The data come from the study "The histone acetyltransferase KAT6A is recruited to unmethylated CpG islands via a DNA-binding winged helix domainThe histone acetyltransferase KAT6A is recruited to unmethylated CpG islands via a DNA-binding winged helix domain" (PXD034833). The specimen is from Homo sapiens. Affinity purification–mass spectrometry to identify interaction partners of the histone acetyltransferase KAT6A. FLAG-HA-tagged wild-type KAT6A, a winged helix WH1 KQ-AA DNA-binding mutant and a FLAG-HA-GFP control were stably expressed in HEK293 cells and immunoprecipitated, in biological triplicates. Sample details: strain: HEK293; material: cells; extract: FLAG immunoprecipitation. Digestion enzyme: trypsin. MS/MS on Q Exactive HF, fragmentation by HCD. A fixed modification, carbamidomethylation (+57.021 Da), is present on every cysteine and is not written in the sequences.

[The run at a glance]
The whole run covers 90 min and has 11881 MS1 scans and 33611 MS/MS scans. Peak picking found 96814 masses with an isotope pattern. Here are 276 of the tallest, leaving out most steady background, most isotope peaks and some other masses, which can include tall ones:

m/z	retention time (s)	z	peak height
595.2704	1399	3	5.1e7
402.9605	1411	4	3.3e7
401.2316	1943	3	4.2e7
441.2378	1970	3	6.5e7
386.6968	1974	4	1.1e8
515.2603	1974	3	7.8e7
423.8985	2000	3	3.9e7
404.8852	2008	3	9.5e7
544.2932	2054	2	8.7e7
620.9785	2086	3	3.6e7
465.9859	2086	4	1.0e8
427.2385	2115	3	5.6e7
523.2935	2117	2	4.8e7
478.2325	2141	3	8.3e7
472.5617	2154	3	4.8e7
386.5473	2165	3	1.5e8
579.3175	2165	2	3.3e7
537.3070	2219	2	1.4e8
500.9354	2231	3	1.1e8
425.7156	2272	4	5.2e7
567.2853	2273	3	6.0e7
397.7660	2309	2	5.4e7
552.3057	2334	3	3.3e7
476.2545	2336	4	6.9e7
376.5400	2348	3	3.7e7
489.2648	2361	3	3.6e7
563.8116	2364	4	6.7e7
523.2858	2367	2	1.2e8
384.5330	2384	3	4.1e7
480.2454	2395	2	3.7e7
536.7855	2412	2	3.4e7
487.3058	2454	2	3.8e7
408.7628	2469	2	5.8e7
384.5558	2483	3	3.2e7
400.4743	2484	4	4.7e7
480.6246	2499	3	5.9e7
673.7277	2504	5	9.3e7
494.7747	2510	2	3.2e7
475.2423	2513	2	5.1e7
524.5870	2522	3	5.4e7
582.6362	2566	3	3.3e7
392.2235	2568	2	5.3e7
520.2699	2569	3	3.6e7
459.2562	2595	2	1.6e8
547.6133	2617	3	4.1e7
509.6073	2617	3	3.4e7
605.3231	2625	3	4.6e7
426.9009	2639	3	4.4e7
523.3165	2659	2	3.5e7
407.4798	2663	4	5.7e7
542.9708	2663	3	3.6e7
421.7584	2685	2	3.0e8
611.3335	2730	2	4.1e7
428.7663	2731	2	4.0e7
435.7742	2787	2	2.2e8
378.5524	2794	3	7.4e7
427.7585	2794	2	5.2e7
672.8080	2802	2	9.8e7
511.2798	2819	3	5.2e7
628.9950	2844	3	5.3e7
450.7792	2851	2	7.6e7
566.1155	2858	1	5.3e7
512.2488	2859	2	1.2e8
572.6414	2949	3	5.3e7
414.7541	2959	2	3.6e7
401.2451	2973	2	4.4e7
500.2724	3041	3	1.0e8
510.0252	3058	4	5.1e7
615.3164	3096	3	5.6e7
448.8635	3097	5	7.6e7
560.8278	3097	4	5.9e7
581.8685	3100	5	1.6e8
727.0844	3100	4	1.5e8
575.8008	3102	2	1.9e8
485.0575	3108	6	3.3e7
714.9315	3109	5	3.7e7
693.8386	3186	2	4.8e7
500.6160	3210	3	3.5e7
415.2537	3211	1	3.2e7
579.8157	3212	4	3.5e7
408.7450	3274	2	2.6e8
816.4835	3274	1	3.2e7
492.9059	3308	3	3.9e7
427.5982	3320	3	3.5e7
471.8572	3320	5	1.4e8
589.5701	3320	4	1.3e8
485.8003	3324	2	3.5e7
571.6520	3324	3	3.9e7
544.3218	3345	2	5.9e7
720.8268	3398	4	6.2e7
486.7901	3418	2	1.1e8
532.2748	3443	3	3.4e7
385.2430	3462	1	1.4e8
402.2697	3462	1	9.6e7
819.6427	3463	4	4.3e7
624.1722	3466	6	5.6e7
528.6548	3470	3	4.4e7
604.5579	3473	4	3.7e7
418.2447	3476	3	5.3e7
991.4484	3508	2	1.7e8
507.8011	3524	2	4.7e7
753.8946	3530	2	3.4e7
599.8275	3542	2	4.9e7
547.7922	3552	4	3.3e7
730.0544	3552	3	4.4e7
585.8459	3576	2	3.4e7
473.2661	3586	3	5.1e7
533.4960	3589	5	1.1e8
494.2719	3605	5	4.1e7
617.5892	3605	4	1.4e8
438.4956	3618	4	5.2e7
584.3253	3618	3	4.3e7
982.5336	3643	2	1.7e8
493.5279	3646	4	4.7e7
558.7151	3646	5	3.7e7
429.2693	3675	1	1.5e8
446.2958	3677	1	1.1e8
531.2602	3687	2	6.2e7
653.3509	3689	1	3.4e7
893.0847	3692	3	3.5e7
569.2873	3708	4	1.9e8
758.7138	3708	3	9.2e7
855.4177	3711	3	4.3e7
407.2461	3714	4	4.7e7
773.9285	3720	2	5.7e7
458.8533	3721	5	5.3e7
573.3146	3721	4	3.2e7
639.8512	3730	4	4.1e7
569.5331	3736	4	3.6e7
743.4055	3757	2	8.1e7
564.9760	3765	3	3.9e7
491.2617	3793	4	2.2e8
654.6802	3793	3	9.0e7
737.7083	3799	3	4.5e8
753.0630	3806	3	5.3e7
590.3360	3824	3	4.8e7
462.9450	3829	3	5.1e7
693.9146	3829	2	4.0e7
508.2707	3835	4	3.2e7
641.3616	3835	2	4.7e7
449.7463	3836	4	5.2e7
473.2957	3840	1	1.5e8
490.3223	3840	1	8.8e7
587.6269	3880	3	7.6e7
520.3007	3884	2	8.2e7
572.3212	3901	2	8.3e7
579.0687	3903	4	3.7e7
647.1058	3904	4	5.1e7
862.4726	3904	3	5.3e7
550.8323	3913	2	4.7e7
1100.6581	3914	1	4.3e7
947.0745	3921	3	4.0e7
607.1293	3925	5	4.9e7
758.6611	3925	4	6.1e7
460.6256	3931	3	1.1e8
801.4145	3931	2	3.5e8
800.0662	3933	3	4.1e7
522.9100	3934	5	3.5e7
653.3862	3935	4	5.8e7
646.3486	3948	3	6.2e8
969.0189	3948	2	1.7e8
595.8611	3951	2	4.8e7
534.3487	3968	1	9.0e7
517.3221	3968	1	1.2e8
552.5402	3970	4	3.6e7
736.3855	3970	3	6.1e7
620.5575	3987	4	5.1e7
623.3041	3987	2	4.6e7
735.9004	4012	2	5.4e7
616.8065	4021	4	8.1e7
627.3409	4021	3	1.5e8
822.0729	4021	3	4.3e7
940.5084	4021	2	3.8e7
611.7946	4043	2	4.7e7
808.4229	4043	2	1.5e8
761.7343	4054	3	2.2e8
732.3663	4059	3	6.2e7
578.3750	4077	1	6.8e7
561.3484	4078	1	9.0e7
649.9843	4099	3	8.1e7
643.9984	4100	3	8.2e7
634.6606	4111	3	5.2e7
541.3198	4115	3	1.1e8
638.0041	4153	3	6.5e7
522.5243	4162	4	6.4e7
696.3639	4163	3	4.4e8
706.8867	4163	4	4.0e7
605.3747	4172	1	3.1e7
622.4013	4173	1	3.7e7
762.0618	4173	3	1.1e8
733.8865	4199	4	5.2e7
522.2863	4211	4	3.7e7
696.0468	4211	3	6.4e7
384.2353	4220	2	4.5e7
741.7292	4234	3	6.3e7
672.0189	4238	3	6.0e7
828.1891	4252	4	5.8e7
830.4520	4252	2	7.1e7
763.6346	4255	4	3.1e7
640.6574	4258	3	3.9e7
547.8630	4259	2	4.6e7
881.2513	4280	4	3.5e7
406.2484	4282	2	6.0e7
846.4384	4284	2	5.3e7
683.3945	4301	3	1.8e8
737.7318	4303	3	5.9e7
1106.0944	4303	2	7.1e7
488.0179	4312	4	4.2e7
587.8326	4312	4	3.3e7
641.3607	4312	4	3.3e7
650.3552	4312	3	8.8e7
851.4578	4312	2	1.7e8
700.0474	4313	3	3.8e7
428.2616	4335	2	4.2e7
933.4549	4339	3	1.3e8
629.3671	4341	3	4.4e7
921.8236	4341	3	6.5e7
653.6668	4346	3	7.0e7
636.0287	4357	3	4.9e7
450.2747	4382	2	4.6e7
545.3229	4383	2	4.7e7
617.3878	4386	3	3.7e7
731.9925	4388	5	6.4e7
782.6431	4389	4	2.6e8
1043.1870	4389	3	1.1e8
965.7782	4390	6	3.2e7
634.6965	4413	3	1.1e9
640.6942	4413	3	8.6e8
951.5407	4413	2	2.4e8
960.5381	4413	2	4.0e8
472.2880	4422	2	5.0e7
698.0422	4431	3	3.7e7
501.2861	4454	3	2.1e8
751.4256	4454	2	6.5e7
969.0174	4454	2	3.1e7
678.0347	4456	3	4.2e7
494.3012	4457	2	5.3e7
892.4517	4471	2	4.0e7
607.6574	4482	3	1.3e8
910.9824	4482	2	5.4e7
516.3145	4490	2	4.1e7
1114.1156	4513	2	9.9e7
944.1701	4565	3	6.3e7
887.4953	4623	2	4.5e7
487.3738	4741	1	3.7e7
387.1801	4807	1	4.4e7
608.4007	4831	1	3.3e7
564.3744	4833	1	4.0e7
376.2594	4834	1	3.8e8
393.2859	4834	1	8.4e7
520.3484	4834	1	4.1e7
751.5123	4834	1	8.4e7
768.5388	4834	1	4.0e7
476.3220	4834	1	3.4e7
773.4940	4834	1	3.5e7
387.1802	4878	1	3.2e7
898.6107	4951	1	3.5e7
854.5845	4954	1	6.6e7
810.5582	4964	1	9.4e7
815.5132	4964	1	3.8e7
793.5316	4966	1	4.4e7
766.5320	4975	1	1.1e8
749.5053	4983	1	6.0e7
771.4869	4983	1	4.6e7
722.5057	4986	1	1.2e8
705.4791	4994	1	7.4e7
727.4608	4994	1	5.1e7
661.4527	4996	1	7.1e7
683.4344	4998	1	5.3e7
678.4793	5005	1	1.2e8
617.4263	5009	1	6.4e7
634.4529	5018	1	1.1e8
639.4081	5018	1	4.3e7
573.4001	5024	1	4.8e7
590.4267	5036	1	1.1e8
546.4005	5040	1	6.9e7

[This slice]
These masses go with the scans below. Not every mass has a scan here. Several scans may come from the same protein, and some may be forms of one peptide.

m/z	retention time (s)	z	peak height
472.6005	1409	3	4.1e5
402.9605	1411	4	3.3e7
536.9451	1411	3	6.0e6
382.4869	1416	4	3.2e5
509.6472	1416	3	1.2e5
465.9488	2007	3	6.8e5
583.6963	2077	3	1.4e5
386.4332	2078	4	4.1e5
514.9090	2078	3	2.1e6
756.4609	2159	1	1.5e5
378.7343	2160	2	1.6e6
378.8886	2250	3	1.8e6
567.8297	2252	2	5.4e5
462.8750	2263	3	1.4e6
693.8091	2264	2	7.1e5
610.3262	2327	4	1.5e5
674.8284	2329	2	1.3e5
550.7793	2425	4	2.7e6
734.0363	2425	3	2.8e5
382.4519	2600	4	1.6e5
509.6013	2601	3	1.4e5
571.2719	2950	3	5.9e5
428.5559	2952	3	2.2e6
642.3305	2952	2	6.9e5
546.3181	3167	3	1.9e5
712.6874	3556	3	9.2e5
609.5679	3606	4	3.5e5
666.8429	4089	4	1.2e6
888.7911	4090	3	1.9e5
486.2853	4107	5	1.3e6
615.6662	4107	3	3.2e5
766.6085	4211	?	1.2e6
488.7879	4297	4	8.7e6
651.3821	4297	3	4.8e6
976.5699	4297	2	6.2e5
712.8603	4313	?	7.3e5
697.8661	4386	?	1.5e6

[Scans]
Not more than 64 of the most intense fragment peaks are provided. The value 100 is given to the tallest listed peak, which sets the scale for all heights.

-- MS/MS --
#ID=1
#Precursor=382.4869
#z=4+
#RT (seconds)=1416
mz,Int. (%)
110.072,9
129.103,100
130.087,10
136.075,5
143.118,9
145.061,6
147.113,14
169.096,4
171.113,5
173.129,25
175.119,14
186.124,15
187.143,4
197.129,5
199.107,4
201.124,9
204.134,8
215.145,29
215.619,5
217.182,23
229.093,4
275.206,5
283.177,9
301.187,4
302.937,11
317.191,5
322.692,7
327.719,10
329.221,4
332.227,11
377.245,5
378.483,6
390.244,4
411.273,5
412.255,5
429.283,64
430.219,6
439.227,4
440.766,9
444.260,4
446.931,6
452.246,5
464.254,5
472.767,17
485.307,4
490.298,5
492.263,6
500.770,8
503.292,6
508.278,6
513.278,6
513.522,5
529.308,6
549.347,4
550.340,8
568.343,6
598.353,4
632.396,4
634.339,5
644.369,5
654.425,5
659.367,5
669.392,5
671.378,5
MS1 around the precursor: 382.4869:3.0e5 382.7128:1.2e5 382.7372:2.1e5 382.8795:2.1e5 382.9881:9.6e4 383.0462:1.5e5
Assigned peaks: y1+ 147.113, y2+ 275.206, y3+ 332.227, y4+ 429.283, y4++ 215.145, y11++ 549.347, b3+ 329.221, b6+ 598.353, y1-H2O+ 129.103, y1-NH3+ 130.087, y4-H2O+ 411.273, b4-H2O+ 412.255, b8-H2O++ 390.244, b10-H2O++ 490.298, int PGK 283.177, int PAKAVT 568.343
Best match: KTVTPAKAVTTPGKK (almost certain, 99%)

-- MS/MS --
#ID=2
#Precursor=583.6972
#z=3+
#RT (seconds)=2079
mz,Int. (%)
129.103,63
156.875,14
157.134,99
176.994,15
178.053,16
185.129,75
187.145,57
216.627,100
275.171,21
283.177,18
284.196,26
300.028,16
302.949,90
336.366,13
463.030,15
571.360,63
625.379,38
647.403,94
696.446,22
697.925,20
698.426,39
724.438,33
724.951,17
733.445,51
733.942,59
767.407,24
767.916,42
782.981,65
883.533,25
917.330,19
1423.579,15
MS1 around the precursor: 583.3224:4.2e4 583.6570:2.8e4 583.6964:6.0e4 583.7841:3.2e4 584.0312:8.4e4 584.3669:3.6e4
Assigned peaks: y3+ 275.171, y6+ 571.360, y10+ 883.533, y14++ 647.403, y15++ 697.925, y16++ 733.445, y17++ 782.981, b2+ 185.129, b3+ 284.196, y1-H2O+ 129.103, y16-H2O++ 724.438, a2+ 157.134, int PGK 283.177, y16++ 13C 733.942
Best match: ALVATPGKKGAAIPAKGAK (highly likely, 90%)

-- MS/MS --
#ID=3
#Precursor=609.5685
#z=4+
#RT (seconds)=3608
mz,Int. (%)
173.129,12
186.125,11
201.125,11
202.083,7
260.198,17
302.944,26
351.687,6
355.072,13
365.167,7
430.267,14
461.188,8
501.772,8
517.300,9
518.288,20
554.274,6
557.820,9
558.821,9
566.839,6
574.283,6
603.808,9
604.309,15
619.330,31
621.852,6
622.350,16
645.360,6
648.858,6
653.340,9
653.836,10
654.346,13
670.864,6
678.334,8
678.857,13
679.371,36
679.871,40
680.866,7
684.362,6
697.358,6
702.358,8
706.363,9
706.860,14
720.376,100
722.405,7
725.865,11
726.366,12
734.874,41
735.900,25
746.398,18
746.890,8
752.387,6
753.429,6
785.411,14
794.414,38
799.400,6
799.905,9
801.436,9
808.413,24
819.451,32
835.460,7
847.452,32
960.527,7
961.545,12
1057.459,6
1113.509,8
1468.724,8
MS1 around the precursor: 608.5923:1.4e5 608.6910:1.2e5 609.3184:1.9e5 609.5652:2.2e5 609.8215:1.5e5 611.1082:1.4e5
Assigned peaks: y2+ 260.198, y4+ 518.288, y5+ 619.330, y6+ 720.376, y7+ 819.451, b12++ 648.858, b13++ 706.363, b14+ 1468.724, b14++ 734.874, b15++ 808.413, y6-H2O+ 702.358, y6-H2O++ 351.687, y7-H2O+ 801.436, b13-H2O++ 697.358, b14-H2O++ 725.865, b14-NH3++ 726.366, b15-H2O++ 799.400, b15-NH3++ 799.905, int TTEE 461.188, b13++ 13C 706.860
Best match: LGKIVDRIDNDGDGFVTTEELK isolated at M+1 (highly likely, 90%)

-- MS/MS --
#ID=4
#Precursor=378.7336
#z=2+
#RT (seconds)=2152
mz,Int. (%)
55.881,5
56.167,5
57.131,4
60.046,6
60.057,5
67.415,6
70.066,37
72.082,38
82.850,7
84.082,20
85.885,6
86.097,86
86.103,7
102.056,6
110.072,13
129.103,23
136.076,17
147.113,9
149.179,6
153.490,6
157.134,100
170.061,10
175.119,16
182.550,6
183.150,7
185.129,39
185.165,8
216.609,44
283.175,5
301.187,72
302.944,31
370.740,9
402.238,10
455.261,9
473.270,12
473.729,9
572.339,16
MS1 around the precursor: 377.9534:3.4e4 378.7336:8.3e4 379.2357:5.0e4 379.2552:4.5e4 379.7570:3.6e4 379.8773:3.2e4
Assigned peaks: y1+ 147.113, y3+ 301.187, y4+ 402.238, y5+ 473.270, y6+ 572.339, b2+ 185.129, y1-H2O+ 129.103, y3-H2O+ 283.175, y5-H2O+ 455.261, a2+ 157.134, imm P 70.066, imm V 72.082, imm K-NH3 84.082, imm L/I 86.097
Best match: ALVATPGK (almost certain, 99%)

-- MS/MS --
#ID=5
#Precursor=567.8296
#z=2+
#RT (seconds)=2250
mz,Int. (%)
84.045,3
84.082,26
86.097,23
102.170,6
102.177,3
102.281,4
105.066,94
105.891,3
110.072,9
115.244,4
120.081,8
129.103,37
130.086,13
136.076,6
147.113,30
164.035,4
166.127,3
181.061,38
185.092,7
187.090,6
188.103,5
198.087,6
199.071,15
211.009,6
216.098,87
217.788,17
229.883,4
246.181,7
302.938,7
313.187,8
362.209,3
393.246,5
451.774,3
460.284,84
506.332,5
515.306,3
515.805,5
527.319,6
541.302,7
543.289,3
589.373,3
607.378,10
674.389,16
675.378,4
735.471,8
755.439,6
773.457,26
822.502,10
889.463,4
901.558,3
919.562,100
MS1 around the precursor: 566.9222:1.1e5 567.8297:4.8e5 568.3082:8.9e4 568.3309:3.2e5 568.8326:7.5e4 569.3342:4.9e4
Assigned peaks: y1+ 147.113, y2+ 246.181, y3+ 393.246, y4+ 506.332, y5+ 607.378, y6+ 735.471, y7+ 822.502, y8+ 919.562, y8++ 460.284, b2+ 216.098, b8+ 889.463, y1-H2O+ 129.103, y1-NH3+ 130.086, y5-H2O+ 589.373, y8-H2O+ 901.558, y8-NH3++ 451.774, y9-H2O++ 515.306, y9-NH3++ 515.805, b2-H2O+ 198.087, b2-NH3+ 199.071, a2+ 188.103, int PS 185.092, int PSK 313.187, int TLF 362.209, int PSKTL 527.319, int PSKTLF 674.389, imm Q-NH3 84.045, imm K-NH3 84.082, imm L/I 86.097, imm F 120.081
Best match: SQPSKTLFVK (almost certain, 99%)

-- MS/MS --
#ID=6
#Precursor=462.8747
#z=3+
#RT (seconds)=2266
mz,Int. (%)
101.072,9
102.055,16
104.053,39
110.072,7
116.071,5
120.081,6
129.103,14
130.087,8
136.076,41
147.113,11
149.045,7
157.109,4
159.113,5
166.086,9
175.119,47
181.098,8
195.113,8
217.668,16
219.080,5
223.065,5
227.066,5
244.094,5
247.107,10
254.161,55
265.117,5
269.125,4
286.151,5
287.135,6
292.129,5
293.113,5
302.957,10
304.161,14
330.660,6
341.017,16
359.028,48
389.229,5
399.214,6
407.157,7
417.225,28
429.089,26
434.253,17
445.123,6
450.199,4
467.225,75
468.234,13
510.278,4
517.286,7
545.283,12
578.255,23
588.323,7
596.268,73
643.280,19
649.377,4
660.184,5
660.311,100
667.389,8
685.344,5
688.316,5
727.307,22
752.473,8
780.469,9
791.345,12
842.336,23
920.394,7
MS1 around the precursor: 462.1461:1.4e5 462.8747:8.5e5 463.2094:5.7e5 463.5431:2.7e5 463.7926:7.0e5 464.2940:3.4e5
Assigned peaks: y1+ 175.119, y2+ 304.161, y3+ 467.225, y4+ 596.268, y5+ 727.307, y6+ 842.336, b2+ 254.161, b3+ 417.225, b4+ 545.283, b5+ 660.311, b5++ 330.660, b6+ 791.345, b7+ 920.394, y1-H2O+ 157.109, y2-H2O+ 286.151, y2-NH3+ 287.135, y3-NH3+ 450.199, y4-H2O+ 578.255, b3-H2O+ 399.214, b5-NH3+ 643.280, a3+ 389.229, a4+ 517.286, int QD 244.094, int EY-CO 265.117, int YQ 292.129, int EY 293.113, int YQD 407.157, imm Q 101.072, imm E 102.055, imm M 104.053, imm Y 136.076
Best match: RPYQDMEYER (almost certain, 99%)

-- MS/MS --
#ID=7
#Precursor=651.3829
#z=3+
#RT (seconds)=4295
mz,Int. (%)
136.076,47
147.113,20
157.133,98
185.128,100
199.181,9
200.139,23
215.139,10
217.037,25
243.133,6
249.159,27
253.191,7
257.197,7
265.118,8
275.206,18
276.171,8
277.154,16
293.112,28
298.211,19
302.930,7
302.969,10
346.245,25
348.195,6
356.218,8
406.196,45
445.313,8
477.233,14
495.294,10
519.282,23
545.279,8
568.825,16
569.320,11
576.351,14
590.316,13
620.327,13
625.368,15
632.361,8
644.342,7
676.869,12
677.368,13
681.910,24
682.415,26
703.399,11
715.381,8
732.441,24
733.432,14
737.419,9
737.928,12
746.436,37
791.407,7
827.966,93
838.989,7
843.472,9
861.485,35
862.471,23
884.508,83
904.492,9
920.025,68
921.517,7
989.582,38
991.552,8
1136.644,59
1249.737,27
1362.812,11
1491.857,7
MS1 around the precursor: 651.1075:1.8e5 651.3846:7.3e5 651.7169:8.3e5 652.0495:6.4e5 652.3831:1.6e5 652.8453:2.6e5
Assigned peaks: y1+ 147.113, y2+ 275.206, y3+ 346.245, y4+ 445.313, y5+ 576.351, y7+ 732.441, y8+ 861.485, y9+ 989.582, y9++ 495.294, y10+ 1136.644, y10++ 568.825, y11+ 1249.737, y11++ 625.368, y12+ 1362.812, y12++ 681.910, y13+ 1491.857, y13++ 746.436, y14++ 827.966, y15++ 884.508, y16++ 920.025, b2+ 185.128, b3+ 298.211, b5+ 590.316, b6+ 703.399, y2-H2O+ 257.197, y8-H2O+ 843.472, y13-H2O++ 737.419, y13-NH3++ 737.928, a2+ 157.133, int AK 200.139, int EL-CO 215.139, int EL 243.133, int IY-CO 249.159, int YE-CO 265.118, int FK 276.171, int IY 277.154, int YE 293.112, int ELL 356.218, int IYE 406.196, int AIYE 477.233, int IYEL 519.282, imm Y 136.076, y12++ 13C 682.415
Best match: IAIYELLFKEGVMVAKK (almost certain, 99%)

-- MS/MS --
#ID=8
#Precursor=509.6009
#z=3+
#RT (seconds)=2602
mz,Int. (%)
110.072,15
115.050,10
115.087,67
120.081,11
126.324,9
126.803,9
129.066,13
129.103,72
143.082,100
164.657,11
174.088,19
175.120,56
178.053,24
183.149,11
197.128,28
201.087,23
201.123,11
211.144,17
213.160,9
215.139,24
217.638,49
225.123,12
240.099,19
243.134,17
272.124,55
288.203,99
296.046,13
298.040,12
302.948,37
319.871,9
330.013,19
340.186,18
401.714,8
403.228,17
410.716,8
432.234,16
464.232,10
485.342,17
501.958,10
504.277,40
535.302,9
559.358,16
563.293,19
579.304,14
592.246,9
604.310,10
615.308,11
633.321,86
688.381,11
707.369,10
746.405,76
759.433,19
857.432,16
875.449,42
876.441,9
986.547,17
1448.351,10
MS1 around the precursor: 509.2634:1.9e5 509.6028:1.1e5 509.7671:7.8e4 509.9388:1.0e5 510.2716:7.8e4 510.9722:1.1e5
Assigned peaks: y1+ 175.120, y3+ 432.234, y4+ 579.304, y5+ 707.369, b4+ 464.232, b5+ 563.293, b7++ 410.716, y10-H2O++ 633.321, b7-H2O++ 401.714, a5+ 535.302, imm F 120.081
Best match: SRGYVKEQFAWR (almost certain, 99%)

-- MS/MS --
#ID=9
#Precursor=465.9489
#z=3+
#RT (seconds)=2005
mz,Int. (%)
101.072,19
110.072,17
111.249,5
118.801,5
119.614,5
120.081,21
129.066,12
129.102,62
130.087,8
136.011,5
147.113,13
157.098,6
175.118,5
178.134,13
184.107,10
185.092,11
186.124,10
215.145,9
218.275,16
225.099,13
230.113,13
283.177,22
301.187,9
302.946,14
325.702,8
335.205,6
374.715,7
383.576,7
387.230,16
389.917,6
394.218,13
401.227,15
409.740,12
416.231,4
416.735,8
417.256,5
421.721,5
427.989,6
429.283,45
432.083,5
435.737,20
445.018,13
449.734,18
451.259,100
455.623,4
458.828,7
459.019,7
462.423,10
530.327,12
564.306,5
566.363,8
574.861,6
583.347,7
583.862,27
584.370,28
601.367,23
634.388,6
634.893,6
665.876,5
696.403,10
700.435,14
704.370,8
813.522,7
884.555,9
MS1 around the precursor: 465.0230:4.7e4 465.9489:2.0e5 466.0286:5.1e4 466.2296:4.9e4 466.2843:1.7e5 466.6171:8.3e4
Assigned peaks: y1+ 147.113, y4+ 429.283, y4++ 215.145, y5+ 530.327, y6+ 601.367, y6++ 301.187, y7+ 700.435, y8+ 813.522, y9+ 884.555, y12++ 583.862, y13++ 634.388, b2+ 129.066, b3+ 230.113, b8+ 696.403, y1-H2O+ 129.102, y1-NH3+ 130.087, y12-H2O++ 574.861, a2+ 101.072, int PGK 283.177, int PGKALV 566.363, y13++ 13C 634.893
Best match: GATPGKALVATPGKK (almost certain, 99%)

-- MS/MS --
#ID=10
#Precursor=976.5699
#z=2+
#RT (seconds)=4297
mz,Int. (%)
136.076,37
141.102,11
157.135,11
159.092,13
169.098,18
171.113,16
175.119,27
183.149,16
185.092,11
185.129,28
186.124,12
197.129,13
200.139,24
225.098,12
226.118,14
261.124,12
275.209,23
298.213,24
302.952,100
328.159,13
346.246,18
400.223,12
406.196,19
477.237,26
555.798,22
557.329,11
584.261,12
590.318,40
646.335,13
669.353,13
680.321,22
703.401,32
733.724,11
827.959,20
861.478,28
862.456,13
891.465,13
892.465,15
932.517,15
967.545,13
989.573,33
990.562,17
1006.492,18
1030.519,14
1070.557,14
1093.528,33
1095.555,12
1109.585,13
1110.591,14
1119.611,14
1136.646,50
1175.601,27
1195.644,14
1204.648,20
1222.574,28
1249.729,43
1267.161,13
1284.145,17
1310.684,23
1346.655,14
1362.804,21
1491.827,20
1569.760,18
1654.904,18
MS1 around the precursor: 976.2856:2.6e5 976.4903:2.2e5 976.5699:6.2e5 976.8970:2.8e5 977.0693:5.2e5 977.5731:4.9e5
The same neutral mass as scan 7, at another charge and at about the same time. Recurring here: scan 7's y2+, y3+, y8+, y9+, y10+, y11+, y12+ and y14++.
Assigned peaks: y2+ 275.209, y3+ 346.246, y8+ 861.478, y9+ 989.573, y10+ 1136.646, y11+ 1249.729, y12+ 1362.804, y14+ 1654.904, y14++ 827.959, b2+ 185.129, b3+ 298.213, b5+ 590.318, b6+ 703.401, y10-NH3+ 1119.611, a2+ 157.135, parent-H2O++ 967.545, int IYE 406.196, imm Y 136.076
Best match: IAIYELLFKEGVMVAKK (almost certain, 99%)

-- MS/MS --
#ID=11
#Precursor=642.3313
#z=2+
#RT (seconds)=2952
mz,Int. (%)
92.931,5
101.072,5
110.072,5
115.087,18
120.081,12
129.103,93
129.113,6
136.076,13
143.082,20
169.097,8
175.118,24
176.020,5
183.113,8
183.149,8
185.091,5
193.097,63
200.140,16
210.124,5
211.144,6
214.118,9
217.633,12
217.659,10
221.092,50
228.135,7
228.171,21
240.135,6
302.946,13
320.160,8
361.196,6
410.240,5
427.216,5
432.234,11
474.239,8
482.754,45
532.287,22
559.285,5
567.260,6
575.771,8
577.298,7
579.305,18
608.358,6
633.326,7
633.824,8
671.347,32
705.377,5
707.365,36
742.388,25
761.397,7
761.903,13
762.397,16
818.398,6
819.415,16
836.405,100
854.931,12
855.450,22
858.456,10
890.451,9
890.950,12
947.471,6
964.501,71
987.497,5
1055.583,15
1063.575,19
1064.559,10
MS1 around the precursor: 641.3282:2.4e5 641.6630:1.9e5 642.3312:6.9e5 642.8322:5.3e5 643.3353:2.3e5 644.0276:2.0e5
Relative to scan 8, this peptide measures about 243.13 Da lighter. The peaks in common include scan 8's y1+, y3+, y4+ and y5+. Moved by the same mass: that scan's b4+ to 221.092 (b2+ here), b5+ to 320.160 (b3+ here).
Assigned peaks: y1+ 175.118, y2+ 361.196, y3+ 432.234, y4+ 579.305, y5+ 707.365, y6+ 836.405, y7+ 964.501, y7++ 482.754, y8+ 1063.575, y8++ 532.287, b2+ 221.092, b3+ 320.160, b5+ 577.298, y6-H2O+ 818.398, y7-NH3+ 947.471, y7-NH3++ 474.239, b5-H2O+ 559.285, a2+ 193.097, parent-H2O++ 633.326, parent-NH3++ 633.824, int VK 228.171, imm Q 101.072, imm F 120.081, imm R 129.113, imm Y 136.076
Best match: GYVKEQFAWR (almost certain, 99%)

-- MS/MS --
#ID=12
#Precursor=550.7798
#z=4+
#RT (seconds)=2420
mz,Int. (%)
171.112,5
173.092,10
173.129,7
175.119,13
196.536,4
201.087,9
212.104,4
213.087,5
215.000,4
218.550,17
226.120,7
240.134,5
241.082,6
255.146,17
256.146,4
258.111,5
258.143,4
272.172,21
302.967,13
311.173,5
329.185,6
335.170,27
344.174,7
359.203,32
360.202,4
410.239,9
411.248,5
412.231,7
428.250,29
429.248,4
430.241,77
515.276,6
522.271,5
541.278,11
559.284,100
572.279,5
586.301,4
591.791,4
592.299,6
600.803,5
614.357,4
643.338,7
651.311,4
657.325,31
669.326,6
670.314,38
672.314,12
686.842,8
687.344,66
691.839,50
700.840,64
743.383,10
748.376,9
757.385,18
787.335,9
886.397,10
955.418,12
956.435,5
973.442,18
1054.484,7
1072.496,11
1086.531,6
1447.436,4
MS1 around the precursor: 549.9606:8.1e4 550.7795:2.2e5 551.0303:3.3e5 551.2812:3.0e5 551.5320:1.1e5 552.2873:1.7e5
Assigned peaks: y1+ 175.119, y2+ 272.172, y3+ 359.203, y4+ 430.241, y5+ 559.284, y6+ 687.344, y6++ 344.174, b2+ 201.087, b3+ 329.185, b4+ 428.250, b5+ 515.276, b5++ 258.143, b6+ 614.357, b14++ 657.325, b15++ 700.840, b16++ 757.385, y2-NH3+ 255.146, y4-H2O+ 412.231, y5-H2O+ 541.278, y6-H2O+ 669.326, y6-NH3+ 670.314, y6-H2O++ 335.170, b3-H2O+ 311.173, b4-H2O+ 410.239, b15-H2O++ 691.839, b16-H2O++ 748.376, a2+ 173.092
Best match: AEKVSVDAGRGGGESLQEASPR (almost certain, 99%)

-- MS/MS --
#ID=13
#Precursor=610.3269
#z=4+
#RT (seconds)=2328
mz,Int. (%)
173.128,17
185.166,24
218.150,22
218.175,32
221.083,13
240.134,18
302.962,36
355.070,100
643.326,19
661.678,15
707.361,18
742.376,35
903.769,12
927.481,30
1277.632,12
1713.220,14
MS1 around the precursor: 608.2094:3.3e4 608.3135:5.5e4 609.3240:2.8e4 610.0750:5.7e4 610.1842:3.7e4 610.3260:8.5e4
Assigned peaks: y11++ 643.326, y12++ 707.361, y16++ 927.481, y19+++ 742.376, a2+ 185.166
Best match: VLDQKPSQKQSIEPDRADNIR isolated at M+1 (about even, 60%)

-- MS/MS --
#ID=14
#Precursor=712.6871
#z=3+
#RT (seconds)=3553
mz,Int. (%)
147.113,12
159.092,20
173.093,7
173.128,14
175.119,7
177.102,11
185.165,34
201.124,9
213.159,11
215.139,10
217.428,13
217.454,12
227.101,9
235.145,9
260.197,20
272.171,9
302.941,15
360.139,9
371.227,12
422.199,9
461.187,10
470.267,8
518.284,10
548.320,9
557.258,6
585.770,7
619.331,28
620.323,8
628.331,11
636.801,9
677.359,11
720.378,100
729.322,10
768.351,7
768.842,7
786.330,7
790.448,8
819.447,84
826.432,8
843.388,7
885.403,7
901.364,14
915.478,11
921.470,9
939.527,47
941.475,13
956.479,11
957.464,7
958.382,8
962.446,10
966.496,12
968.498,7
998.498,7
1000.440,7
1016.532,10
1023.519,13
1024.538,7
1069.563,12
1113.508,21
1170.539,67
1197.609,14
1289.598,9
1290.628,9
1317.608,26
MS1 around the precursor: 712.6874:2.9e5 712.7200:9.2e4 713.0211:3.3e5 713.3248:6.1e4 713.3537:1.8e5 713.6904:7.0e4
Assigned peaks: y1+ 147.113, y2+ 260.197, y4+ 518.284, y5+ 619.331, y6+ 720.378, y7+ 819.447, y8+ 966.496, y9+ 1023.519, y17++ 962.446, b2+ 213.159, b7+ 826.432, b8+ 941.475, b9+ 998.498, b10+ 1113.508, b10++ 557.258, b11+ 1170.539, b11++ 585.770, b12+ 1317.608, y3-H2O+ 371.227, a2+ 185.165, int VT-CO 173.128, int VT 201.124, int TEE 360.139, int TTEE 461.187
Best match: IVDRIDNDGDGFVTTEELK (almost certain, 99%)

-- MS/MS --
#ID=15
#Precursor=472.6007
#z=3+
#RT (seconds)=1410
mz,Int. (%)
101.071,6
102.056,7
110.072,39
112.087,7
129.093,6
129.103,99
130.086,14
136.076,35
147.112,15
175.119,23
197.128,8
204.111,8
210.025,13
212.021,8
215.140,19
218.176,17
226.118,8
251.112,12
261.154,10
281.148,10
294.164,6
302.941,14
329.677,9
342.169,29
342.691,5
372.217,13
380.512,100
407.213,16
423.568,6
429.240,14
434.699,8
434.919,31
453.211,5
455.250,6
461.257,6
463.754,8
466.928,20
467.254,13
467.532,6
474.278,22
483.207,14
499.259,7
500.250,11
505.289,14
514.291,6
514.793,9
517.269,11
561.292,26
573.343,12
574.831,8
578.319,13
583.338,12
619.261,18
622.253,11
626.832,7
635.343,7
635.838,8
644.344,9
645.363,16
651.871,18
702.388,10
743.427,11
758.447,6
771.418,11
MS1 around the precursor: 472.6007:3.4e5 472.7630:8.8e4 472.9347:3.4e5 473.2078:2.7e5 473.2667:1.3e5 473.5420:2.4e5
Assigned peaks: y1+ 175.119, y5+ 561.292, y5++ 281.148, y6++ 329.677, y7+ 771.418, y13++ 644.344, b7+ 645.363, b8+ 758.447, y13-H2O++ 635.343, y13-NH3++ 635.838, parent-NH3+++ 466.928, imm E 102.056, imm R-NH3 112.087
Best match: KAASLSSIPSGIER (highly likely, 90%)

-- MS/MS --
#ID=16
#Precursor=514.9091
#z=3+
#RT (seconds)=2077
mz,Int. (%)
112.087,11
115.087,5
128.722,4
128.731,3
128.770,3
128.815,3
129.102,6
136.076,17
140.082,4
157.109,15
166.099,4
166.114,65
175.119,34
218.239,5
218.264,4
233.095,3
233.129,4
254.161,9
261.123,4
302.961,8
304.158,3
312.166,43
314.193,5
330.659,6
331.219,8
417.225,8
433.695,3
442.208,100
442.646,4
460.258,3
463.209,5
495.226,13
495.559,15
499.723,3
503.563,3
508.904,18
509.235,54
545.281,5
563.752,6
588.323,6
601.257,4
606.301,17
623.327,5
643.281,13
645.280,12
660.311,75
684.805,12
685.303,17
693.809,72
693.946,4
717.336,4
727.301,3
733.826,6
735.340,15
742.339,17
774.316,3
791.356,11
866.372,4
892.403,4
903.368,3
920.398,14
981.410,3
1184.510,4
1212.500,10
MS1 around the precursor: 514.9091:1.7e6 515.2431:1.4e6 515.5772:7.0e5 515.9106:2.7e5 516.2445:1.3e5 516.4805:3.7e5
Compared with scan 6, the neutral mass is about 156.10 Da heavier. Recurring here: scan 6's b2+, b3+, b4+, b5+, b5++, b6+, b7+ and y1+. Moved by the same mass: that scan's y2+ to 460.258 (y3+ here), y3+ to 623.327 (y4+ here).
Assigned peaks: y1+ 175.119, y2+ 331.219, y2++ 166.114, y3+ 460.258, y4+ 623.327, y4++ 312.166, y6++ 442.208, y7++ 499.723, y8++ 563.752, y9++ 645.280, y10++ 693.809, b2+ 254.161, b3+ 417.225, b4+ 545.281, b5+ 660.311, b5++ 330.659, b6+ 791.356, b7+ 920.398, b9+ 1212.500, b10++ 684.805, y1-H2O+ 157.109, y2-NH3+ 314.193, y4-NH3+ 606.301, y5-NH3+ 735.340, y6-NH3++ 433.695, y7-NH3+ 981.410, y10-NH3++ 685.303, b5-NH3+ 643.281, b7-NH3+ 903.368, a7+ 892.403, a9+ 1184.510, parent-H2O+++ 508.904, parent-NH3+++ 509.235, int PY-CO 233.129, int PY 261.123, imm R-NH3 112.087, imm Y 136.076
Best match: RPYQDMEYERR (almost certain, 99%)

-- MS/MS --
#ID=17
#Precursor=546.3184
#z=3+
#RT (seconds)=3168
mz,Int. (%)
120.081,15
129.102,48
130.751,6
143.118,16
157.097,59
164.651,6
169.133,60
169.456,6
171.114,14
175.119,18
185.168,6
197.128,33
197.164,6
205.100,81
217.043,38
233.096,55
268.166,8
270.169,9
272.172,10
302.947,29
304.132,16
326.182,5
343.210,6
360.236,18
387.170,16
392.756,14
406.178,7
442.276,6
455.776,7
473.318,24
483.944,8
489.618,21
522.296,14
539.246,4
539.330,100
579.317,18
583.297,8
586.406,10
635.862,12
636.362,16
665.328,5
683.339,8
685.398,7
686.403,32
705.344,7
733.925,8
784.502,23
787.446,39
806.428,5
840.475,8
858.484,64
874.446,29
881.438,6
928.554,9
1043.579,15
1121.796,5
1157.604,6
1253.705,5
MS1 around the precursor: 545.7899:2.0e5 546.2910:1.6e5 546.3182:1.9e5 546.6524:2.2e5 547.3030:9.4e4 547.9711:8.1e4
Assigned peaks: y1+ 175.119, y3+ 360.236, y4+ 473.318, y5+ 586.406, y7+ 784.502, y7++ 392.756, y9+ 928.554, y10+ 1043.579, y10++ 522.296, y11+ 1157.604, y11++ 579.317, y12++ 635.862, y13++ 685.398, y14++ 733.925, y14+++ 489.618, b2+ 171.114, b3+ 268.166, y3-NH3+ 343.210, y9-H2O++ 455.776, y12-NH3+ 1253.705, a2+ 143.118, y12++ 13C 636.362
Best match: VAPVINN[Deamidated]GSPTILGKR (almost certain, 98%)

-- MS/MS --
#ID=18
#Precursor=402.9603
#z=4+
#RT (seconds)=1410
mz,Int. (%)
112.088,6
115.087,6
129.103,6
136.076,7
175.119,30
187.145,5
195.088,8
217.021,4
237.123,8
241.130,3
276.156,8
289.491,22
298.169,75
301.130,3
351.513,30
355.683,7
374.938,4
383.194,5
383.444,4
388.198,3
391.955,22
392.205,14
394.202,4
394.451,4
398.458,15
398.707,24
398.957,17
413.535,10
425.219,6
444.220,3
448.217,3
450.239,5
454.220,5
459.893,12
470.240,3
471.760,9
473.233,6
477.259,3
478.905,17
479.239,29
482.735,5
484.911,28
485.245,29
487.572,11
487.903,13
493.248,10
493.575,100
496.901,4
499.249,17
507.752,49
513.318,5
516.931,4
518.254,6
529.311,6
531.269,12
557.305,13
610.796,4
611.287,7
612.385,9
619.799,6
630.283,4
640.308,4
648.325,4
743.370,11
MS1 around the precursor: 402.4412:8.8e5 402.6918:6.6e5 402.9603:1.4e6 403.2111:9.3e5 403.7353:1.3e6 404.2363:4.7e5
Assigned peaks: y1+ 175.119, y4++ 298.169, y5++ 355.683, y6+++ 289.491, y8+++ 351.513, y10++ 619.799, y10+++ 413.535, y12+++ 499.249, b5+ 557.305, b7+ 743.370, b8++ 450.239, b9++ 507.752, b12+++ 478.905, y3-NH3+ 477.259, y6-NH3++ 425.219, y7-NH3++ 482.735, y8-NH3++ 518.254, y10-H2O++ 610.796, y10-NH3++ 611.287, a2+ 187.145, a5+ 529.311, parent-H2O++++ 398.458, parent-NH3++++ 398.707, int TRGE 444.220, imm R-NH3 112.088, imm Y 136.076, parent-NH3++++ 13C 398.957, b12+++ 13C 479.239
Best match: LTRGEADRDTYRR (almost certain, 99%)

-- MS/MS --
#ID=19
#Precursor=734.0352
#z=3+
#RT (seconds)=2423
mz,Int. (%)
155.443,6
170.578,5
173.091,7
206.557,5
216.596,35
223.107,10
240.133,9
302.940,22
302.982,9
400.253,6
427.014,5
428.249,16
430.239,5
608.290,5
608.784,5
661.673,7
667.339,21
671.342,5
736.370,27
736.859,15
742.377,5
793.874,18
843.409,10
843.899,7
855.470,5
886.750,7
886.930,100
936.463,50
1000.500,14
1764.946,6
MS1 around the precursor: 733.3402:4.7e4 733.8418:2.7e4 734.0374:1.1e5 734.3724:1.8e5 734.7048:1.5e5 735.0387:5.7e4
Assigned peaks: y4+ 430.239, y15++ 736.370, y16++ 793.874, y17++ 843.409, y18++ 886.930, y19++ 936.463, y20++ 1000.500, y20+++ 667.339, b4+ 428.249, a2+ 173.091, a4+ 400.253
Best match: AEKVSVDAGRGGGESLQEASPR (highly likely, 90%)

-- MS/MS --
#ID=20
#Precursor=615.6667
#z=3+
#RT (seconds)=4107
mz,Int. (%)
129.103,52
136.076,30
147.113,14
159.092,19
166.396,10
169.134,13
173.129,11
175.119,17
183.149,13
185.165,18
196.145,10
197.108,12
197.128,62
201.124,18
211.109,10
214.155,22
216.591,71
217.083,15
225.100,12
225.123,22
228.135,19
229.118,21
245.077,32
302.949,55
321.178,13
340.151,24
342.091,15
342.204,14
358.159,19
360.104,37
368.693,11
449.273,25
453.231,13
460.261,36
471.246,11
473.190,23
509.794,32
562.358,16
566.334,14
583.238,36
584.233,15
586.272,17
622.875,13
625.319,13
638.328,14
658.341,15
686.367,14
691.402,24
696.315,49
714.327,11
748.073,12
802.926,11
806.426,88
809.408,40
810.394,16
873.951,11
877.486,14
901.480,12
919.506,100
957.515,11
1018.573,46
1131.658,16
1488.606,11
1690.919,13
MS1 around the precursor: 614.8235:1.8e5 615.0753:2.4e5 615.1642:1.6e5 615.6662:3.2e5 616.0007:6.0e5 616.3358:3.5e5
Assigned peaks: y1+ 147.113, y3+ 321.178, y4+ 449.273, y5+ 562.358, y6+ 691.402, y7+ 806.426, y8+ 919.506, y8++ 460.261, y9+ 1018.573, y9++ 509.794, y10+ 1131.658, y10++ 566.334, y11++ 622.875, b6+ 714.327, y1-H2O+ 129.103, b2-NH3+ 225.123, b3-NH3+ 340.151, b5-H2O+ 583.238, b6-H2O+ 696.315, b7-H2O+ 809.408, b7-NH3+ 810.394, a2+ 214.155, int LD-CO 201.124, int DE-CO 217.083, int LD 229.118, int DE 245.077, int DED-H2O 342.091, int DLL 342.204, int LDE 358.159, int DED 360.104, int EDLL 471.246, int LDED 473.190
Best match: QLDEDLLVLDELKSSK (almost certain, 99%)

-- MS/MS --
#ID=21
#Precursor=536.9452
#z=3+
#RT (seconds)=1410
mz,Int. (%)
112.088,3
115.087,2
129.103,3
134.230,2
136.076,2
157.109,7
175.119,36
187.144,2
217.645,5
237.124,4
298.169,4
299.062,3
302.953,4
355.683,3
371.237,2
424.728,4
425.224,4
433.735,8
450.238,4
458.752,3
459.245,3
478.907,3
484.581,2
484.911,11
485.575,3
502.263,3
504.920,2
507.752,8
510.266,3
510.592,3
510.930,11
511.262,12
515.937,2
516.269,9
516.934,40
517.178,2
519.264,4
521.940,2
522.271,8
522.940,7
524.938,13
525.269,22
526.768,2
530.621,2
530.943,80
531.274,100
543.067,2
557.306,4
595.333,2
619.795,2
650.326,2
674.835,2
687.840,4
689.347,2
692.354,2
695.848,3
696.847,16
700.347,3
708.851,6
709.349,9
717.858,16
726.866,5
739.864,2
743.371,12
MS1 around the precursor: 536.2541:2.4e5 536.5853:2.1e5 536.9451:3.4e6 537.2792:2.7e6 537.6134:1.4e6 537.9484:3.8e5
The same neutral mass as scan 18, at another charge and at about the same time. The peaks in common include that scan's b5+, b7+, b8++, b9++, y1+, y4++, y5++ and y10++.
Assigned peaks: y1+ 175.119, y4+ 595.333, y4++ 298.169, y5++ 355.683, y6++ 433.735, y8++ 526.768, y10++ 619.795, b3+ 371.237, b5+ 557.306, b7+ 743.371, b8++ 450.238, b9++ 507.752, b12++ 717.858, y1-H2O+ 157.109, y5-H2O+ 692.354, y6-H2O++ 424.728, y6-NH3++ 425.224, y12-NH3++ 739.864, b12-H2O++ 708.851, b12-NH3++ 709.349, a2+ 187.144, parent-H2O+++ 530.943, parent-NH3+++ 531.274, imm R-NH3 112.088, imm Y 136.076
Best match: LTRGEADRDTYRR (almost certain, 99%)

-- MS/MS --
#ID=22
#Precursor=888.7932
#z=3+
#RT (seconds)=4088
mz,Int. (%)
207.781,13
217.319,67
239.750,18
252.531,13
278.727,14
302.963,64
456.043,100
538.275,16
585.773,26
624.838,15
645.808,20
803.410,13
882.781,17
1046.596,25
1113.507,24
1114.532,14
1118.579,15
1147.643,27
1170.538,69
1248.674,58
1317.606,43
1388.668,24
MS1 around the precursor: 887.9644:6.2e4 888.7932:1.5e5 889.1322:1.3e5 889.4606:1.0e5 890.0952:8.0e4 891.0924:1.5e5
Against scan 14, the neutral mass is about 528.32 Da heavier. The peaks in common include scan 14's b10+, b11+, b11++ and b12+. Shifted by that mass: scan 14's y4+ to 1046.596 (y8+ here), y5+ to 1147.643 (y9+ here), y6+ to 1248.674 (y10+ here).
Assigned peaks: y8+ 1046.596, y9+ 1147.643, y10+ 1248.674, y10++ 624.838, b10+ 1113.507, b11+ 1170.538, b11++ 585.773, b12+ 1317.606, parent-H2O+++ 882.781
Best match: IVDRIDNDGDGFVTTEELKTWIK (highly likely, 90%)

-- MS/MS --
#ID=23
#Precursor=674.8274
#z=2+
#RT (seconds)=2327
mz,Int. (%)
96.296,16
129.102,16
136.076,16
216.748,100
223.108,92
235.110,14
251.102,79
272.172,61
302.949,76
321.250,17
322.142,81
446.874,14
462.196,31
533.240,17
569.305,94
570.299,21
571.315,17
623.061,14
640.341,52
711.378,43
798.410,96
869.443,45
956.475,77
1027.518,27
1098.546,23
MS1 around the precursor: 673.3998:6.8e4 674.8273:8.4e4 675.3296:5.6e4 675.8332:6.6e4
Assigned peaks: y2+ 272.172, y5+ 569.305, y6+ 640.341, y7+ 711.378, y8+ 798.410, y9+ 869.443, y10+ 956.475, y11+ 1027.518, y12+ 1098.546, b2+ 251.102, b3+ 322.142, b5-H2O+ 462.196, b6-H2O+ 533.240, a2+ 223.108, int YA 235.110, imm Y 136.076
Best match: SYAASASAAPAEPR (almost certain, 99%)

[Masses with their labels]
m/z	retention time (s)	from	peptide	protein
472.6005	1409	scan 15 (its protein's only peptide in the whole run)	KAASLSSIPSGIER	DST (rests on one peptide)
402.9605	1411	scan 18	LTRGEADRDTYRR	RPS10
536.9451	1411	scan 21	LTRGEADRDTYRR	RPS10
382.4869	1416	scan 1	KTVTPAKAVTTPGKK	NCL
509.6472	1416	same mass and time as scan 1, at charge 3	KTVTPAKAVTTPGKK	NCL
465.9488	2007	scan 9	GATPGKALVATPGKK	NCL
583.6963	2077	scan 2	ALVATPGKKGAAIPAKGAK	NCL
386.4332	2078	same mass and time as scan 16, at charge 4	RPYQDMEYERR	RBM10
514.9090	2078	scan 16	RPYQDMEYERR	RBM10
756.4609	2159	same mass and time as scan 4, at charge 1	ALVATPGK	NCL
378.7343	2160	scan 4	ALVATPGK	NCL
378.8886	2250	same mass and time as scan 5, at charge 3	SQPSKTLFVK	NCL
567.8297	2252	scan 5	SQPSKTLFVK	NCL
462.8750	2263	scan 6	RPYQDMEYER	RBM10
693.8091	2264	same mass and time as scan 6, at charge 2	RPYQDMEYER	RBM10
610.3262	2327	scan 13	VLDQKPSQKQSIEPDRADNIR isolated at M+1 (uncertain)	MAP9, if the peptide is right
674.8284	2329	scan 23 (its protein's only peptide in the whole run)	SYAASASAAPAEPR	HOXA5 (rests on one peptide)
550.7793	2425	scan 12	AEKVSVDAGRGGGESLQEASPR	RBM10
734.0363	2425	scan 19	AEKVSVDAGRGGGESLQEASPR	RBM10
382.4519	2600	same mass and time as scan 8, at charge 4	SRGYVKEQFAWR	RPS10
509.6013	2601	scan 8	SRGYVKEQFAWR	RPS10
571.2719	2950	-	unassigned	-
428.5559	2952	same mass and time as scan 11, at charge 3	GYVKEQFAWR	RPS10
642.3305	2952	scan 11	GYVKEQFAWR	RPS10
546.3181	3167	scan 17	VAPVINN[Deamidated]GSPTILGKR	MTA1
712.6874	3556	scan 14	IVDRIDNDGDGFVTTEELK	RCN1
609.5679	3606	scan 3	LGKIVDRIDNDGDGFVTTEELK isolated at M+1	RCN1
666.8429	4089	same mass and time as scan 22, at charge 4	IVDRIDNDGDGFVTTEELKTWIK	RCN1
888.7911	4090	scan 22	IVDRIDNDGDGFVTTEELKTWIK	RCN1
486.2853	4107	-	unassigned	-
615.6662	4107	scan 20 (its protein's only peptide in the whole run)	QLDEDLLVLDELKSSK	ZMYM2 (rests on one peptide)
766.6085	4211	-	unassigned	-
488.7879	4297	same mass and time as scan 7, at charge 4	IAIYELLFKEGVMVAKK	RPS10
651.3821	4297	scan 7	IAIYELLFKEGVMVAKK	RPS10
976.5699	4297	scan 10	IAIYELLFKEGVMVAKK	RPS10
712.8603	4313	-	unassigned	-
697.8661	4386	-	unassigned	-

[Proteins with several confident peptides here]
- Scans 1, 2, 4, 5 and 9: 5 peptides of Nucleolin (NCL, P19338). These scans cover residues 96-135 and 568-577 of its 710 residues.
- Scans 3, 14 and 22: 3 peptides of Reticulocalbin-1 (RCN1, Q15293). These scans cover residues 84-109 of its 331 residues.
- Scans 6, 12, 16 and 19: 3 peptides of Isoform 5 of RNA-binding protein 10 (RBM10, P98175-5). These scans cover residues 11-32 and 61-71 of its 995 residues.
- Scans 7, 8, 10, 11, 18 and 21: 4 peptides of Small ribosomal subunit protein eS10 (RPS10, P46783). These scans cover residues 9-25, 54-65 and 117-129 of its 165 residues.